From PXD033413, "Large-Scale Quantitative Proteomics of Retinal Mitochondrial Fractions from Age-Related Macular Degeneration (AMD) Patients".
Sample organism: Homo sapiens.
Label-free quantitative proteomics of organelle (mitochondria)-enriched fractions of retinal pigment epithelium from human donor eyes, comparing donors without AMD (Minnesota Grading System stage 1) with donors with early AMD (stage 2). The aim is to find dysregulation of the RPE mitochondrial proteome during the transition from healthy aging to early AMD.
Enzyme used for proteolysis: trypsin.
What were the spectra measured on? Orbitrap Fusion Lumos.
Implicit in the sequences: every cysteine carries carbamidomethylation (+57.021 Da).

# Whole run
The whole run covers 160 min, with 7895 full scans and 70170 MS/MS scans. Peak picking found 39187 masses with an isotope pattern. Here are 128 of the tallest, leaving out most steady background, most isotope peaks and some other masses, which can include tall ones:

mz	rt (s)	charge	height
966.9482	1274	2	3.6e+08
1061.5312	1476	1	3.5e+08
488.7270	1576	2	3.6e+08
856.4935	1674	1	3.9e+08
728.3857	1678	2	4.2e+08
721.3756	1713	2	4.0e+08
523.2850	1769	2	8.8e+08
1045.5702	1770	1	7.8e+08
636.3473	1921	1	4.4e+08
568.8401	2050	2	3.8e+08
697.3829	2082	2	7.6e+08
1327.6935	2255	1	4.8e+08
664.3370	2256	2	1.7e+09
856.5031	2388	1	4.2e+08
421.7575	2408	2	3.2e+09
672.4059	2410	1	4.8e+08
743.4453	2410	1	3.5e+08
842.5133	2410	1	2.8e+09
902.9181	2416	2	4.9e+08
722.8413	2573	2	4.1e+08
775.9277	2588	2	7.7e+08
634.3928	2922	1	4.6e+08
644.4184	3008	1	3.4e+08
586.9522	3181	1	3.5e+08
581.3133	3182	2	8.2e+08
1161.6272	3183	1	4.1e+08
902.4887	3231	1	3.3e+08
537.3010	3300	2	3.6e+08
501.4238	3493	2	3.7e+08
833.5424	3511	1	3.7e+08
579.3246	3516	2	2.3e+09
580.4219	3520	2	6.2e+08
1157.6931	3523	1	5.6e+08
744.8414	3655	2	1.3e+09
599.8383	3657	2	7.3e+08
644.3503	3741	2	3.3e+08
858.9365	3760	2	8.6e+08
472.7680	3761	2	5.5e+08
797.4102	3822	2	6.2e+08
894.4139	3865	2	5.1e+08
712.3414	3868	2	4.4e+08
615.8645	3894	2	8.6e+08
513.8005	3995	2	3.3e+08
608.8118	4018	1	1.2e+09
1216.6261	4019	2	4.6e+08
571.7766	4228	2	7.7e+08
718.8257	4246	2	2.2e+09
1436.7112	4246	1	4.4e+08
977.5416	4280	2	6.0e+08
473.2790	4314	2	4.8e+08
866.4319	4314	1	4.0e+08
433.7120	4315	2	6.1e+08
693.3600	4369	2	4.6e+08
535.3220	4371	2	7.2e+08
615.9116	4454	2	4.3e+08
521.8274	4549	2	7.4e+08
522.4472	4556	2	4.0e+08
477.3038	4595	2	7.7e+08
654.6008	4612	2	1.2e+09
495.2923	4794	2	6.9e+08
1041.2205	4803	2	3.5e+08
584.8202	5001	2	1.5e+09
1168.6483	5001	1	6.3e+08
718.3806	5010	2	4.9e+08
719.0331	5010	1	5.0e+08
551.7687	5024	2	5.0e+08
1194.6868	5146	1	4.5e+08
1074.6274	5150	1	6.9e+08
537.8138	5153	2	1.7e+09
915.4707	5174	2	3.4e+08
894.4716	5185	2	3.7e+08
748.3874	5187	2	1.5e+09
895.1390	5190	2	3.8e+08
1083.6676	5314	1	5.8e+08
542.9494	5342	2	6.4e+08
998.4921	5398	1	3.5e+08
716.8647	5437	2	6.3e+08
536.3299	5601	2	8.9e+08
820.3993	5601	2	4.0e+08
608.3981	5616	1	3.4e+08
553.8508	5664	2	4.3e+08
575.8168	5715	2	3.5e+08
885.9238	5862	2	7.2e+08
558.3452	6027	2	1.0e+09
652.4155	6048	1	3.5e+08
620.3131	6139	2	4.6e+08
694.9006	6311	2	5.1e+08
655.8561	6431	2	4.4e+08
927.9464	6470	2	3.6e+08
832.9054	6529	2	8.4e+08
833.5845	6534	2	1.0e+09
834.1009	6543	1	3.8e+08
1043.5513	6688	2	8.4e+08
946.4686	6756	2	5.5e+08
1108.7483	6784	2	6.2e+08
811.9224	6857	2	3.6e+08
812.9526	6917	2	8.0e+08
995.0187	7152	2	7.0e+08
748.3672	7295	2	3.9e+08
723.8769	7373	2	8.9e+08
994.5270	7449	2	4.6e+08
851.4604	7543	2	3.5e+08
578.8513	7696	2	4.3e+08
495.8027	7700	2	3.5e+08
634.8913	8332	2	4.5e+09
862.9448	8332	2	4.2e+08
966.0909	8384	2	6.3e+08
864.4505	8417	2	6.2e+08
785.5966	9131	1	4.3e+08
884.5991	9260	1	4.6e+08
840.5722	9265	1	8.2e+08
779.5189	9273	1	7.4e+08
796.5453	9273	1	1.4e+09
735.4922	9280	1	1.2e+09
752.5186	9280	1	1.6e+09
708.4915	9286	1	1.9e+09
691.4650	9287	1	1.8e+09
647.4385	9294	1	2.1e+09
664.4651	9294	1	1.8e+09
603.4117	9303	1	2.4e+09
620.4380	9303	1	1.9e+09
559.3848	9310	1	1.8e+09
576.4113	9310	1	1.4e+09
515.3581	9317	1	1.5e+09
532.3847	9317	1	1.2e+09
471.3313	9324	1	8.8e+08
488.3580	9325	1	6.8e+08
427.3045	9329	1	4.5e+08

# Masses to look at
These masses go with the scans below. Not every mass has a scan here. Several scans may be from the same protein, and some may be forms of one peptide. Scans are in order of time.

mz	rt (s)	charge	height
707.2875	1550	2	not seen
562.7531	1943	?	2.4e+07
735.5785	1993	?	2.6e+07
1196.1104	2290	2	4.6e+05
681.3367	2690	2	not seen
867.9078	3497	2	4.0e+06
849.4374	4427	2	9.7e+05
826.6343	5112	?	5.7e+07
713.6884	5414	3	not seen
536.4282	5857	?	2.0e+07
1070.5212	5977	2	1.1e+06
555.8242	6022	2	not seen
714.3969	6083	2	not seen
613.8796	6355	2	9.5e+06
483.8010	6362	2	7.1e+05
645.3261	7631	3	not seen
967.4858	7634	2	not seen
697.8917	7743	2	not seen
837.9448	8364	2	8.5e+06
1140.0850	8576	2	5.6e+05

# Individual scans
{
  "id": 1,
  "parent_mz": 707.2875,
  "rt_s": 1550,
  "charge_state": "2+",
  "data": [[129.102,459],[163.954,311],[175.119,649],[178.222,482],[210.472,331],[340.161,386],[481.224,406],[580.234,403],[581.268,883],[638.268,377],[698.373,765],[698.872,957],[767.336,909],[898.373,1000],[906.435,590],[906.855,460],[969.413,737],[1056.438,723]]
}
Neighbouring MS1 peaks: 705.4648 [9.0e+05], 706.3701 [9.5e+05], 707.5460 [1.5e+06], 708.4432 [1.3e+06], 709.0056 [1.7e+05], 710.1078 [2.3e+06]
Plausible peptides:
1. AGNDSAMADGEGYR (90%)
Ion assignments: 175.119 (y1), 581.268 (y5), 767.336 (y7), 898.373 (y8), 969.413 (y9), 1056.438 (y10)

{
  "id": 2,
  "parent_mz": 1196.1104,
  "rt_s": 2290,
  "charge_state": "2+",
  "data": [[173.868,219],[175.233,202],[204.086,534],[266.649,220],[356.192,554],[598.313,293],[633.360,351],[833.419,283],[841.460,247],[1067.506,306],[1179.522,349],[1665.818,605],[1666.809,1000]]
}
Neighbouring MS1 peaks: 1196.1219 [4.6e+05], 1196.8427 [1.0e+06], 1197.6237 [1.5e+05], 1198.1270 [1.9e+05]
Plausible peptides:
1. LNQLEKPPEKEEDHAPEFIK (90%)
Ion assignments: 356.192 (b3), 598.313 (b5), 633.360 (y5), 833.419 (y14++), 841.460 (y7), 1067.506 (y9-H2O), 1665.818 (y14), 1666.809 (y14 13C)

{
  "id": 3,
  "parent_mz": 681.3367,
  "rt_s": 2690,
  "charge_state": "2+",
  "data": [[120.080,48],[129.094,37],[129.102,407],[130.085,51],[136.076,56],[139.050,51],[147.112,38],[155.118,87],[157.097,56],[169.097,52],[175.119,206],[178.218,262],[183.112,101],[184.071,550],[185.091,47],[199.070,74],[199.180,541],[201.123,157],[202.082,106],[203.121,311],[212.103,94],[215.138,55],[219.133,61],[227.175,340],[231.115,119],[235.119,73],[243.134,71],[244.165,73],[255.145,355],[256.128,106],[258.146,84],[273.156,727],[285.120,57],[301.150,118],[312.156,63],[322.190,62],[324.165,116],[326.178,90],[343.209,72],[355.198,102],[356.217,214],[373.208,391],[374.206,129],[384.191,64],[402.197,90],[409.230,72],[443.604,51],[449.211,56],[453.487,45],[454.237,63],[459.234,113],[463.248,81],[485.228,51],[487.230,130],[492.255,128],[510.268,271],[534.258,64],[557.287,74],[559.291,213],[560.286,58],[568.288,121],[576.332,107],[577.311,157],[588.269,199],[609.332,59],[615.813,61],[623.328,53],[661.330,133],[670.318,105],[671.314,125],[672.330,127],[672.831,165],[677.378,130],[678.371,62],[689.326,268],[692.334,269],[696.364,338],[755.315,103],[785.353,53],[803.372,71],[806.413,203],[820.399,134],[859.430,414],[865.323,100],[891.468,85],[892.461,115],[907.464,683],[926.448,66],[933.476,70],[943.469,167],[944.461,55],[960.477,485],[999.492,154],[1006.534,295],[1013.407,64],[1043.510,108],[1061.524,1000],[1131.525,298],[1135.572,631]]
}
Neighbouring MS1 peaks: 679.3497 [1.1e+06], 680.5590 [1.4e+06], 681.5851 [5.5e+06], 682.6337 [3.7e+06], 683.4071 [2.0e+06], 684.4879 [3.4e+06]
Plausible peptides:
1. GSGVTTYSVHPGTV (99%)
Ion assignments: 136.076 (Imm-Y), 184.071 (b3-H2O), 201.123 (y2-H2O), 202.082 (b3), 219.133 (y2), 256.128 (internal-PGT), 258.146 (y3-H2O), 273.156 (a4), 301.150 (b4), 324.165 (internal-SVH), 355.198 (y4-H2O), 373.208 (y4), 384.191 (b5-H2O), 402.197 (b5), 485.228 (b6-H2O), 487.230 (internal-YSVH), 492.255 (y5-H2O), 510.268 (y5), 609.332 (y6), 672.330 (p-H2O++), 672.831 (p-NH3++), 696.364 (y7), 859.430 (y8), 960.477 (y9), 1043.510 (y10-H2O), 1061.524 (y10)

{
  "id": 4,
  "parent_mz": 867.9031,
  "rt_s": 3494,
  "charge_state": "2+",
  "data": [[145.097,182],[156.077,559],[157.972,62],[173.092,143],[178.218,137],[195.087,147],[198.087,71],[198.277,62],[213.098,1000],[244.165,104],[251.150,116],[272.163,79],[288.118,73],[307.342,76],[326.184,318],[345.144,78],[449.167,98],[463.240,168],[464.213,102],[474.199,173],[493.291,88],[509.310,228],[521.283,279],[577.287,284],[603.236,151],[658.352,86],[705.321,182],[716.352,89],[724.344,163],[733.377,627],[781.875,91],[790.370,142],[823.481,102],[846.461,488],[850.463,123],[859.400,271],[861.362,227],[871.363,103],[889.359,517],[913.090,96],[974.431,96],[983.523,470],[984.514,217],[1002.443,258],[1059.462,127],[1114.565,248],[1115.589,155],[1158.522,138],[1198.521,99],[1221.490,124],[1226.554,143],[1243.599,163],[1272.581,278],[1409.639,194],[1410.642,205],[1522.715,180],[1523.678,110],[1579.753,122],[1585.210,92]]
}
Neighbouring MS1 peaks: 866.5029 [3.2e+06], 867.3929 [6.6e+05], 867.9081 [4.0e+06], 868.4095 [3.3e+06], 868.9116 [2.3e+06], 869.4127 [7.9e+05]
Plausible peptides:
1. TADGFEMHIGVNHLGH (99%)
Ion assignments: 145.097 (a2), 156.077 (y1), 173.092 (b2), 195.087 (y2-H2O), 213.098 (y2), 251.150 (internal-HI), 288.118 (b3), 326.184 (y3), 345.144 (b4), 449.167 (internal-DGFE), 463.240 (y4), 474.199 (b5-H2O), 577.287 (y5), 603.236 (b6-H2O), 705.321 (b13++), 716.352 (y7-NH3), 724.344 (y13++), 733.377 (y7), 781.875 (y14++), 790.370 (b15++), 846.461 (y8), 859.400 (p-NH3++), 861.362 (a8), 889.359 (b8), 983.523 (y9), 1002.443 (b9), 1059.462 (b10), 1114.565 (y10), 1158.522 (b11), 1226.554 (y11-NH3), 1243.599 (y11), 1272.581 (b12), 1409.639 (b13), 1410.642 (b13 13C), 1522.715 (b14), 1579.753 (b15)

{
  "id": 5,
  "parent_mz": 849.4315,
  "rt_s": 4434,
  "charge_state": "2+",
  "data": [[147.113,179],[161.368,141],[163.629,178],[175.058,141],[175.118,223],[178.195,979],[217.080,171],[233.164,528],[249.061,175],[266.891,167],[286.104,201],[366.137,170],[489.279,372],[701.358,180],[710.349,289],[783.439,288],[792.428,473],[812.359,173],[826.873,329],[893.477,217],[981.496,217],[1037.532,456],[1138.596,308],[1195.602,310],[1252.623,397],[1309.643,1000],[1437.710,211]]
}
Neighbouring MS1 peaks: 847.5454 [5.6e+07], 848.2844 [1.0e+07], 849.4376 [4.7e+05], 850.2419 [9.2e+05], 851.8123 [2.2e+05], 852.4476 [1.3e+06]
Plausible peptides:
1. FLQGGGTGSTGFVSNLR (99%)
Ion assignments: 175.118 (y1), 233.164 (a2), 489.279 (y4), 710.349 (y15-H2O++), 792.428 (y7), 893.477 (y8), 1037.532 (y10), 1138.596 (y11), 1195.602 (y12), 1252.623 (y13), 1309.643 (y14), 1437.710 (y15)

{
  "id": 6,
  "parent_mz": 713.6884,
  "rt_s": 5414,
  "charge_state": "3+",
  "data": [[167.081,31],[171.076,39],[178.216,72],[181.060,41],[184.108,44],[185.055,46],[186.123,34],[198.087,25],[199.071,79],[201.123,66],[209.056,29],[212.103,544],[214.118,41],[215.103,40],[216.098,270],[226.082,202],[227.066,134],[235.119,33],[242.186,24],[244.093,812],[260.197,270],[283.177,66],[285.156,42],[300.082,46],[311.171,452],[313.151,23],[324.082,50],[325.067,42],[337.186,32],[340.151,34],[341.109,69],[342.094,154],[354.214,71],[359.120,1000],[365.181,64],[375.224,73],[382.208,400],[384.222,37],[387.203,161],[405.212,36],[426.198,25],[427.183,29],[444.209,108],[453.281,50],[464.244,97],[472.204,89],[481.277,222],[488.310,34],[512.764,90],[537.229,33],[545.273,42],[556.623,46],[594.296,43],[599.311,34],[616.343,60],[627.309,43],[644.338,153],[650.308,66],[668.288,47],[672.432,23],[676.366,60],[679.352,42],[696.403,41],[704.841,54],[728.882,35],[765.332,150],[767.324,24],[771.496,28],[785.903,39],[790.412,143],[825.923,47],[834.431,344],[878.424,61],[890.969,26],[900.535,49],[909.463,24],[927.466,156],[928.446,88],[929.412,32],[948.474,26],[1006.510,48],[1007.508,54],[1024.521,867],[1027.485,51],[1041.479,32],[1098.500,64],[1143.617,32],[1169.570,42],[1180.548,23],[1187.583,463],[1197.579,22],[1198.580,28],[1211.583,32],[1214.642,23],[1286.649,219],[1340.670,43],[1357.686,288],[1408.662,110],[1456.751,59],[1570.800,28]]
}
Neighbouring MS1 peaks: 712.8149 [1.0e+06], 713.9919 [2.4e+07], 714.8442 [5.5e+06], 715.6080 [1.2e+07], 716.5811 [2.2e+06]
Plausible peptides:
1. NEDIPNVAVYPHNGMIDLK (99%)
Ion assignments: 184.108 (internal-PN-CO), 186.123 (internal-NV-CO), 212.103 (internal-PN), 214.118 (internal-NV), 216.098 (a2), 226.082 (b2-H2O), 227.066 (b2-NH3), 235.119 (internal-PH), 242.186 (y2-H2O), 244.093 (b2), 260.197 (y2), 285.156 (internal-NVA), 311.171 (internal-PNV), 341.109 (b3-H2O), 342.094 (b3-NH3), 359.120 (b3), 375.224 (y3), 382.208 (internal-PNVA), 384.222 (internal-NVAV), 444.209 (a4), 464.244 (y8++), 472.204 (b4), 481.277 (internal-PNVAV), 488.310 (y4), 512.764 (y9++), 594.296 (y10++), 644.338 (internal-PNVAVY), 650.308 (internal-PHNGMI), 676.366 (y6), 679.352 (y12++), 728.882 (y13++), 765.332 (b7-NH3), 785.903 (y14++), 790.412 (y7), 825.923 (y15-NH3++), 834.431 (y15++), 890.969 (y16++), 909.463 (y8-H2O), 927.466 (y8), 948.474 (y17++), 1006.510 (y9-H2O), 1007.508 (y9-NH3), 1024.521 (y9), 1098.500 (b10-NH3), 1169.570 (y10-H2O), 1187.583 (y10), 1286.649 (y11), 1340.670 (y12-NH3), 1357.686 (y12), 1456.751 (y13), 1570.800 (y14)

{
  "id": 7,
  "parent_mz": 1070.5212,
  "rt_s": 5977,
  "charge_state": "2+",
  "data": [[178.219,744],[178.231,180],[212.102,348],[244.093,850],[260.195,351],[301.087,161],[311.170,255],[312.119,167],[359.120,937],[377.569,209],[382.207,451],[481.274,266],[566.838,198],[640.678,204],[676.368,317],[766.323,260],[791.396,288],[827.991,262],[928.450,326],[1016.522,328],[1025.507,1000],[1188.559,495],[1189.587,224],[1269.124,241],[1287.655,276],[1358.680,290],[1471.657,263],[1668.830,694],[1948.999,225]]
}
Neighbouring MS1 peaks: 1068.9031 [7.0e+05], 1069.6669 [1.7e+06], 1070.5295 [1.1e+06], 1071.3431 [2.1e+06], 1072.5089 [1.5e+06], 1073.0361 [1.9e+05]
Compared with scan 6, the neutral mass is about 0.98 Da heavier. The peaks in common include that scan's b2, b3, y2 and y6. Shifted by that mass: scan 6's y7 to 791.396, y8 to 928.450, y9 to 1025.507, y10 to 1188.559, y11 to 1287.655.
Plausible peptides:
1. NEDIPNVAVYPHN[Deamidated]GMIDLK (98%)
Ion assignments: 212.102 (internal-PN), 244.093 (b2), 260.195 (y2), 311.170 (internal-PNV), 359.120 (b3), 382.207 (internal-PNVA), 481.274 (internal-PNVAV), 676.368 (y6), 791.396 (y7), 928.450 (y8), 1025.507 (y9), 1188.559 (y10), 1287.655 (y11), 1358.680 (y12), 1668.830 (y15)

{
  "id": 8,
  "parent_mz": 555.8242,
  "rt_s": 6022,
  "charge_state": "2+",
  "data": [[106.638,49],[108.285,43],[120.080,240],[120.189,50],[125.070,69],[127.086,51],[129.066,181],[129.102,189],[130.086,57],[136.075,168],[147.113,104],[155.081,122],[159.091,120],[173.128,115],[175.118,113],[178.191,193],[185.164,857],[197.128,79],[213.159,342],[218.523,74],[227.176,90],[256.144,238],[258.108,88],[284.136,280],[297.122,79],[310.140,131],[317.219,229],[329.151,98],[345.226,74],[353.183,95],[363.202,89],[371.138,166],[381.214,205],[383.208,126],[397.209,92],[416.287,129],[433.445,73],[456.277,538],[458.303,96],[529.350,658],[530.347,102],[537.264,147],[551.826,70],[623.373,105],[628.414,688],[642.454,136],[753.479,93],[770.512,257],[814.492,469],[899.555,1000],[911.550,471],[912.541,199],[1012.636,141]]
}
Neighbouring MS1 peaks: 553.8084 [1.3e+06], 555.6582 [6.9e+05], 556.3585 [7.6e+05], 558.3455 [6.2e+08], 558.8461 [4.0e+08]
Plausible peptides:
1. GAAPWVALVAR (99%)
Ion assignments: 129.066 (b2), 159.091 (Imm-W), 175.118 (y1), 345.226 (y3), 383.208 (internal-PWV), 456.277 (y8++), 458.303 (y4), 529.350 (y5), 628.414 (y6), 814.492 (y7), 911.550 (y8)

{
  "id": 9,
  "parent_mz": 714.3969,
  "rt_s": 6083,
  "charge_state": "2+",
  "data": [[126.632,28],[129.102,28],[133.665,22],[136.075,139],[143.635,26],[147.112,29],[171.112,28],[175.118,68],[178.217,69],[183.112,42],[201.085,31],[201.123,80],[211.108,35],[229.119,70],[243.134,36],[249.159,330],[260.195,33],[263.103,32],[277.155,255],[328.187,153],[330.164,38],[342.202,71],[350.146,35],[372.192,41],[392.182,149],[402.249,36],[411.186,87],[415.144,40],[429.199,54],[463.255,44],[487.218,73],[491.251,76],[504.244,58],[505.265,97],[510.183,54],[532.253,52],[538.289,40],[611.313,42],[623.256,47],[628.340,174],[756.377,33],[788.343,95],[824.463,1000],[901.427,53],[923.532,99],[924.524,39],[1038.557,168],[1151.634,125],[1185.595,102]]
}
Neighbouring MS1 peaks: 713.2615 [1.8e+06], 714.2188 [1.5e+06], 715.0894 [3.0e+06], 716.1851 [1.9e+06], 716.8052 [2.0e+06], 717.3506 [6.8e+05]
Plausible peptides:
1. IYIDVPVPEVQR (99%)
Ion assignments: 136.075 (Imm-Y), 175.118 (y1), 201.123 (internal-ID-CO), 229.119 (internal-ID), 249.159 (a2), 277.155 (b2), 328.187 (internal-IDV), 392.182 (internal-YID), 402.249 (y3), 491.251 (internal-YIDV), 505.265 (b4), 611.313 (y5-NH3), 628.340 (y5), 824.463 (y7), 923.532 (y8), 1038.557 (y9), 1151.634 (y10)

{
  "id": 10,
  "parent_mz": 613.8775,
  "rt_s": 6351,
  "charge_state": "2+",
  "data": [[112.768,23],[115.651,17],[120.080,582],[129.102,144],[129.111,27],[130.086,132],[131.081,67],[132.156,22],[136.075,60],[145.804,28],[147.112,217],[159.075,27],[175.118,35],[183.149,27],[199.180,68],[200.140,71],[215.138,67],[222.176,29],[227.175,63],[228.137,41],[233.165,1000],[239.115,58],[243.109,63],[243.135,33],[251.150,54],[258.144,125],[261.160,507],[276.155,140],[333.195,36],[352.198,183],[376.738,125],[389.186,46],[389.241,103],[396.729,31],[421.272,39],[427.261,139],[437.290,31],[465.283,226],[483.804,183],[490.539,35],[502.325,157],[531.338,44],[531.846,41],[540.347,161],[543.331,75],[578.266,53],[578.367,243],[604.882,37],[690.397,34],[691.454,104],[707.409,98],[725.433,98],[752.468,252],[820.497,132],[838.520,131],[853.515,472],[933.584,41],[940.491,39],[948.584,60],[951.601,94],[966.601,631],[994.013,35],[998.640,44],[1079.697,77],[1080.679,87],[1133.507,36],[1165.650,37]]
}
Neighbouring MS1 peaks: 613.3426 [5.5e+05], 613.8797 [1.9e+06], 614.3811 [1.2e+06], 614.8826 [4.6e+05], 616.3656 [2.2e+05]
Plausible peptides:
1. FLLTHLLLEK (99%)
Ion assignments: 120.080 (Imm-F), 129.102 (y1-H2O), 130.086 (y1-NH3), 147.112 (y1), 199.180 (internal-LL-CO), 215.138 (internal-LT), 227.175 (internal-LL), 233.165 (a2), 239.115 (internal-TH), 243.135 (internal-LE), 251.150 (internal-HL), 258.144 (y2-H2O), 261.160 (b2), 276.155 (y2), 352.198 (internal-LTH), 376.738 (y6++), 389.241 (y3), 427.261 (y7++), 465.283 (internal-LLTH), 483.804 (y8++), 502.325 (y4), 531.338 (y9-H2O++), 540.347 (y9++), 725.433 (b6), 752.468 (y6), 838.520 (b7), 853.515 (y7), 948.584 (y8-H2O), 951.601 (b8), 966.601 (y8)

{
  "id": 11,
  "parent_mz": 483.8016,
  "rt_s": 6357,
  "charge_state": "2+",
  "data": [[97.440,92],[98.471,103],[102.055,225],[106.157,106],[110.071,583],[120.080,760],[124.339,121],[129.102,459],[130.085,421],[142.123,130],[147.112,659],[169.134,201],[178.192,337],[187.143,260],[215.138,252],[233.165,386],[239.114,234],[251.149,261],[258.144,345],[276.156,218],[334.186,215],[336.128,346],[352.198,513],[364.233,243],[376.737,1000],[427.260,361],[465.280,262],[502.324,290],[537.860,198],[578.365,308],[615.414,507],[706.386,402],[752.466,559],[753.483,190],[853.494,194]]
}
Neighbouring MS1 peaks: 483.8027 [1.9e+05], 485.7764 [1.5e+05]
Relative to scan 10, the neutral mass is about 260.15 Da lighter. Recurring here: scan 10's y1, y2, y4, y6, y6++ and y7++. Moved by the same mass: scan 10's b6 to 465.280 (b4 here), b7 to 578.365 (b5 here).
Plausible peptides:
1. LTHLLLEK (99%)
Ion assignments: 102.055 (Imm-E), 110.071 (Imm-H), 129.102 (y1-H2O), 130.085 (y1-NH3), 147.112 (y1), 187.143 (a2), 215.138 (b2), 239.114 (internal-TH), 251.149 (internal-HL), 258.144 (y2-H2O), 276.156 (y2), 334.186 (b3-H2O), 352.198 (b3), 364.233 (internal-HLL), 376.737 (y6++), 427.260 (y7++), 465.280 (b4), 502.324 (y4), 578.365 (b5), 615.414 (y5), 752.466 (y6)

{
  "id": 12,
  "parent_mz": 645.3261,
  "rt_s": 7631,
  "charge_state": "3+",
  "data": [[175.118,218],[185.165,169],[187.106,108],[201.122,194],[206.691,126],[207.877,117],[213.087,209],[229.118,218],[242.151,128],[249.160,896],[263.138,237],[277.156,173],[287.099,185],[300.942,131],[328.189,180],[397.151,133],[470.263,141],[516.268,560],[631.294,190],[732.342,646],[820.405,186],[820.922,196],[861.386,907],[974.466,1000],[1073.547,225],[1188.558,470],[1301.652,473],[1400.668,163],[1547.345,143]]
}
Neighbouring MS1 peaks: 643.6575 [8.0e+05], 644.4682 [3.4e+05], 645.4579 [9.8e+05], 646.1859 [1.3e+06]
Plausible peptides:
1. YLQEVIDVLETDGHFR (99%)
Ion assignments: 175.118 (y1), 201.122 (internal-EV-CO), 229.118 (internal-EV), 242.151 (internal-LQ), 249.160 (a2), 277.156 (b2), 328.189 (internal-VID), 470.263 (internal-LQEV), 516.268 (y4), 631.294 (y5), 732.342 (y6), 820.405 (y14-H2O++), 861.386 (y7), 974.466 (y8), 1073.547 (y9), 1188.558 (y10), 1301.652 (y11)

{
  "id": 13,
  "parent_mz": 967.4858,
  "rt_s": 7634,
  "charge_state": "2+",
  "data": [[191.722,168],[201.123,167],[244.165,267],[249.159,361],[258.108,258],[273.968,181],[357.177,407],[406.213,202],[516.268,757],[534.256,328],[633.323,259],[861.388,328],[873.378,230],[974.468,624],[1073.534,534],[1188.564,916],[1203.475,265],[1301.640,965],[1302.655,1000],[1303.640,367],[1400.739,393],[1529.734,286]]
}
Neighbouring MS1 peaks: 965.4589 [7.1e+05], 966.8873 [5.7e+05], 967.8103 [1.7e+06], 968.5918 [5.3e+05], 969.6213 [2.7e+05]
The same neutral mass as scan 12, in a different charge state and at about the same time. The peaks in common include scan 12's y4, y7, y8, y9, y10 and y11.
Plausible peptides:
1. YLQEVIDVLETDGHFR (99%)
Ion assignments: 249.159 (a2), 258.108 (internal-QE), 357.177 (internal-QEV), 516.268 (y4), 534.256 (b4), 633.323 (b5), 861.388 (y7), 974.468 (y8), 1073.534 (y9), 1188.564 (y10), 1301.640 (y11), 1302.655 (y11 13C)

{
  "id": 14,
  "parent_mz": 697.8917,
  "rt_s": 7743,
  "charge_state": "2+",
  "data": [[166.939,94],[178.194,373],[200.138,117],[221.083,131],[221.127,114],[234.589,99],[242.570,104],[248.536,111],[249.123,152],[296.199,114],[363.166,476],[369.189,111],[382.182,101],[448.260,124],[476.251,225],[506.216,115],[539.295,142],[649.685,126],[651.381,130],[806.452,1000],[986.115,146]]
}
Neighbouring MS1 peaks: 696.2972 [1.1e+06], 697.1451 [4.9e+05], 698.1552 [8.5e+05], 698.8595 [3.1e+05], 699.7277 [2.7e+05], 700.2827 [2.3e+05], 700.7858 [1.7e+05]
Plausible peptides:
1. TFNLIPAVGLNVH (99%)
Ion assignments: 221.127 (a2), 249.123 (b2), 363.166 (b3), 369.189 (y3), 476.251 (b4), 539.295 (y5), 806.452 (y8)

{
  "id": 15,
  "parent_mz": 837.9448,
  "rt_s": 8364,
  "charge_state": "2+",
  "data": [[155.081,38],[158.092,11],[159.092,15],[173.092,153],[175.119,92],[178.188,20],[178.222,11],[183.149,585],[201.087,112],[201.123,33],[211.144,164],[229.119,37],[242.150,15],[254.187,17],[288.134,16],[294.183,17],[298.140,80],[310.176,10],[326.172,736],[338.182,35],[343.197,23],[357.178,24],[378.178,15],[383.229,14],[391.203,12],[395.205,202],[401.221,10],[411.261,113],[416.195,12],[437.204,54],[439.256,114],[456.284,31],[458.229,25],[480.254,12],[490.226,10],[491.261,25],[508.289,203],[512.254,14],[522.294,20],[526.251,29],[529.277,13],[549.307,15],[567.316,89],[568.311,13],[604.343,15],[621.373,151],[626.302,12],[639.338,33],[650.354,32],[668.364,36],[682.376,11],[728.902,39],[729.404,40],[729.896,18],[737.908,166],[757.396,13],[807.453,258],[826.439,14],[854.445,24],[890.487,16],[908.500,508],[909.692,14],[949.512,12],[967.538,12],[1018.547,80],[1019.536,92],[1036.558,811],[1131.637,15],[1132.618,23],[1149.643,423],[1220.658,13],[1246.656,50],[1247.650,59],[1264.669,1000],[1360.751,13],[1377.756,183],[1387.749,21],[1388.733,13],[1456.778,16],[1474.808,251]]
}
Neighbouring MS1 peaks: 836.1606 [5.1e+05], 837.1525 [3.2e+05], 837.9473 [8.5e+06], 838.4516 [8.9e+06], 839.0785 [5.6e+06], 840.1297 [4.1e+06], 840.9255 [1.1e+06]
Plausible peptides:
1. AEPIDIQTWILGYR (99%)
Ion assignments: 158.092 (y1-NH3), 159.092 (Imm-W), 173.092 (a2), 175.119 (y1), 183.149 (internal-PI-CO), 201.087 (b2), 201.123 (internal-ID-CO), 211.144 (internal-PI), 229.119 (internal-ID), 242.150 (internal-IQ), 288.134 (internal-TW), 298.140 (b3), 326.172 (internal-PID), 338.182 (y2), 343.197 (internal-IQT), 357.178 (internal-DIQ), 378.178 (y3-NH3), 395.205 (y3), 401.221 (internal-TWI), 416.195 (internal-QTW), 439.256 (internal-PIDI), 458.229 (internal-DIQT), 491.261 (y4-NH3), 508.289 (y4), 526.251 (b5), 529.277 (internal-IQTW), 567.316 (internal-PIDIQ), 604.343 (y5-NH3), 621.373 (y5), 639.338 (b6), 668.364 (internal-PIDIQT), 728.902 (y12-H2O++), 729.404 (y12-H2O++ 13C), 737.908 (y12++), 807.453 (y6), 890.487 (y7-H2O), 908.500 (y7), 1018.547 (y8-H2O), 1019.536 (y8-NH3), 1036.558 (y8), 1131.637 (y9-H2O), 1132.618 (y9-NH3), 1149.643 (y9), 1246.656 (y10-H2O), 1247.650 (y10-NH3), 1264.669 (y10), 1377.756 (y11), 1474.808 (y12)

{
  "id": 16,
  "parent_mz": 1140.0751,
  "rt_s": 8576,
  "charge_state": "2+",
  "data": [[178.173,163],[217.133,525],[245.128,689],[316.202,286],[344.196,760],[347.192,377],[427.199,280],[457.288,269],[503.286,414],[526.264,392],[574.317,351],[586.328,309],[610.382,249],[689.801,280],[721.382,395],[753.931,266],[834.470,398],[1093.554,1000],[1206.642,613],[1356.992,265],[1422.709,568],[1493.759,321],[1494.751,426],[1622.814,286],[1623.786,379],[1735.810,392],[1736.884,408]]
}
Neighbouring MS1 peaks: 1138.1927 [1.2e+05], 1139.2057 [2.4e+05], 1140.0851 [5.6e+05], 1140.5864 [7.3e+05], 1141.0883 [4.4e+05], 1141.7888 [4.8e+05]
Plausible peptides:
1. EAPFVLEASEIGSDLFAGVEAK (90%)
Ion assignments: 217.133 (internal-PF-CO), 245.128 (internal-PF), 344.196 (internal-PFV), 347.192 (y3), 427.199 (b4-H2O), 503.286 (y5), 526.264 (b5-H2O), 574.317 (y6), 586.328 (internal-PFVLE), 721.382 (y7), 834.470 (y8), 1093.554 (y11), 1206.642 (y12), 1422.709 (y14), 1493.759 (y15), 1494.751 (y15 13C), 1622.814 (y16)

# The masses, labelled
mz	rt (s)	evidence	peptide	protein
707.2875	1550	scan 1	AGNDSAMADGEGYR	ACOT11
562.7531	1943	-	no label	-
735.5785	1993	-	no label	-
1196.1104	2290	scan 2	LNQLEKPPEKEEDHAPEFIK	FAM107A
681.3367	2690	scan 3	GSGVTTYSVHPGTV	RDH11
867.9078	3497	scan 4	TADGFEMHIGVNHLGH	RDH11
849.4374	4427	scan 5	FLQGGGTGSTGFVSNLR	ABCB6
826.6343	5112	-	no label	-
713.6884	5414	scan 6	NEDIPNVAVYPHNGMIDLK	ATP1B3
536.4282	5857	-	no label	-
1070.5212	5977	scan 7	NEDIPNVAVYPHN[Deamidated]GMIDLK	ATP1B3
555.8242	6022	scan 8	GAAPWVALVAR	RNF149
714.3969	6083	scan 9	IYIDVPVPEVQR	NDUFA10
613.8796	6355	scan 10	FLLTHLLLEK	RDH11
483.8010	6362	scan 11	LTHLLLEK	RDH11
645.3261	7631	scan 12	YLQEVIDVLETDGHFR	NUCB1
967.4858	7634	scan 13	YLQEVIDVLETDGHFR	NUCB1
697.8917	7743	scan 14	TFNLIPAVGLNVH	MRPL4
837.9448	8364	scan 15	AEPIDIQTWILGYR	LPGAT1
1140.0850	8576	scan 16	EAPFVLEASEIGSDLFAGVEAK	TECTB

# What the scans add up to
- Scans 3, 4, 10 and 11: 4 peptides of Retinol dehydrogenase 11 (RDH11, Q8TC12). These scans cover residues 138-163 and 222-235 of its 318 residues.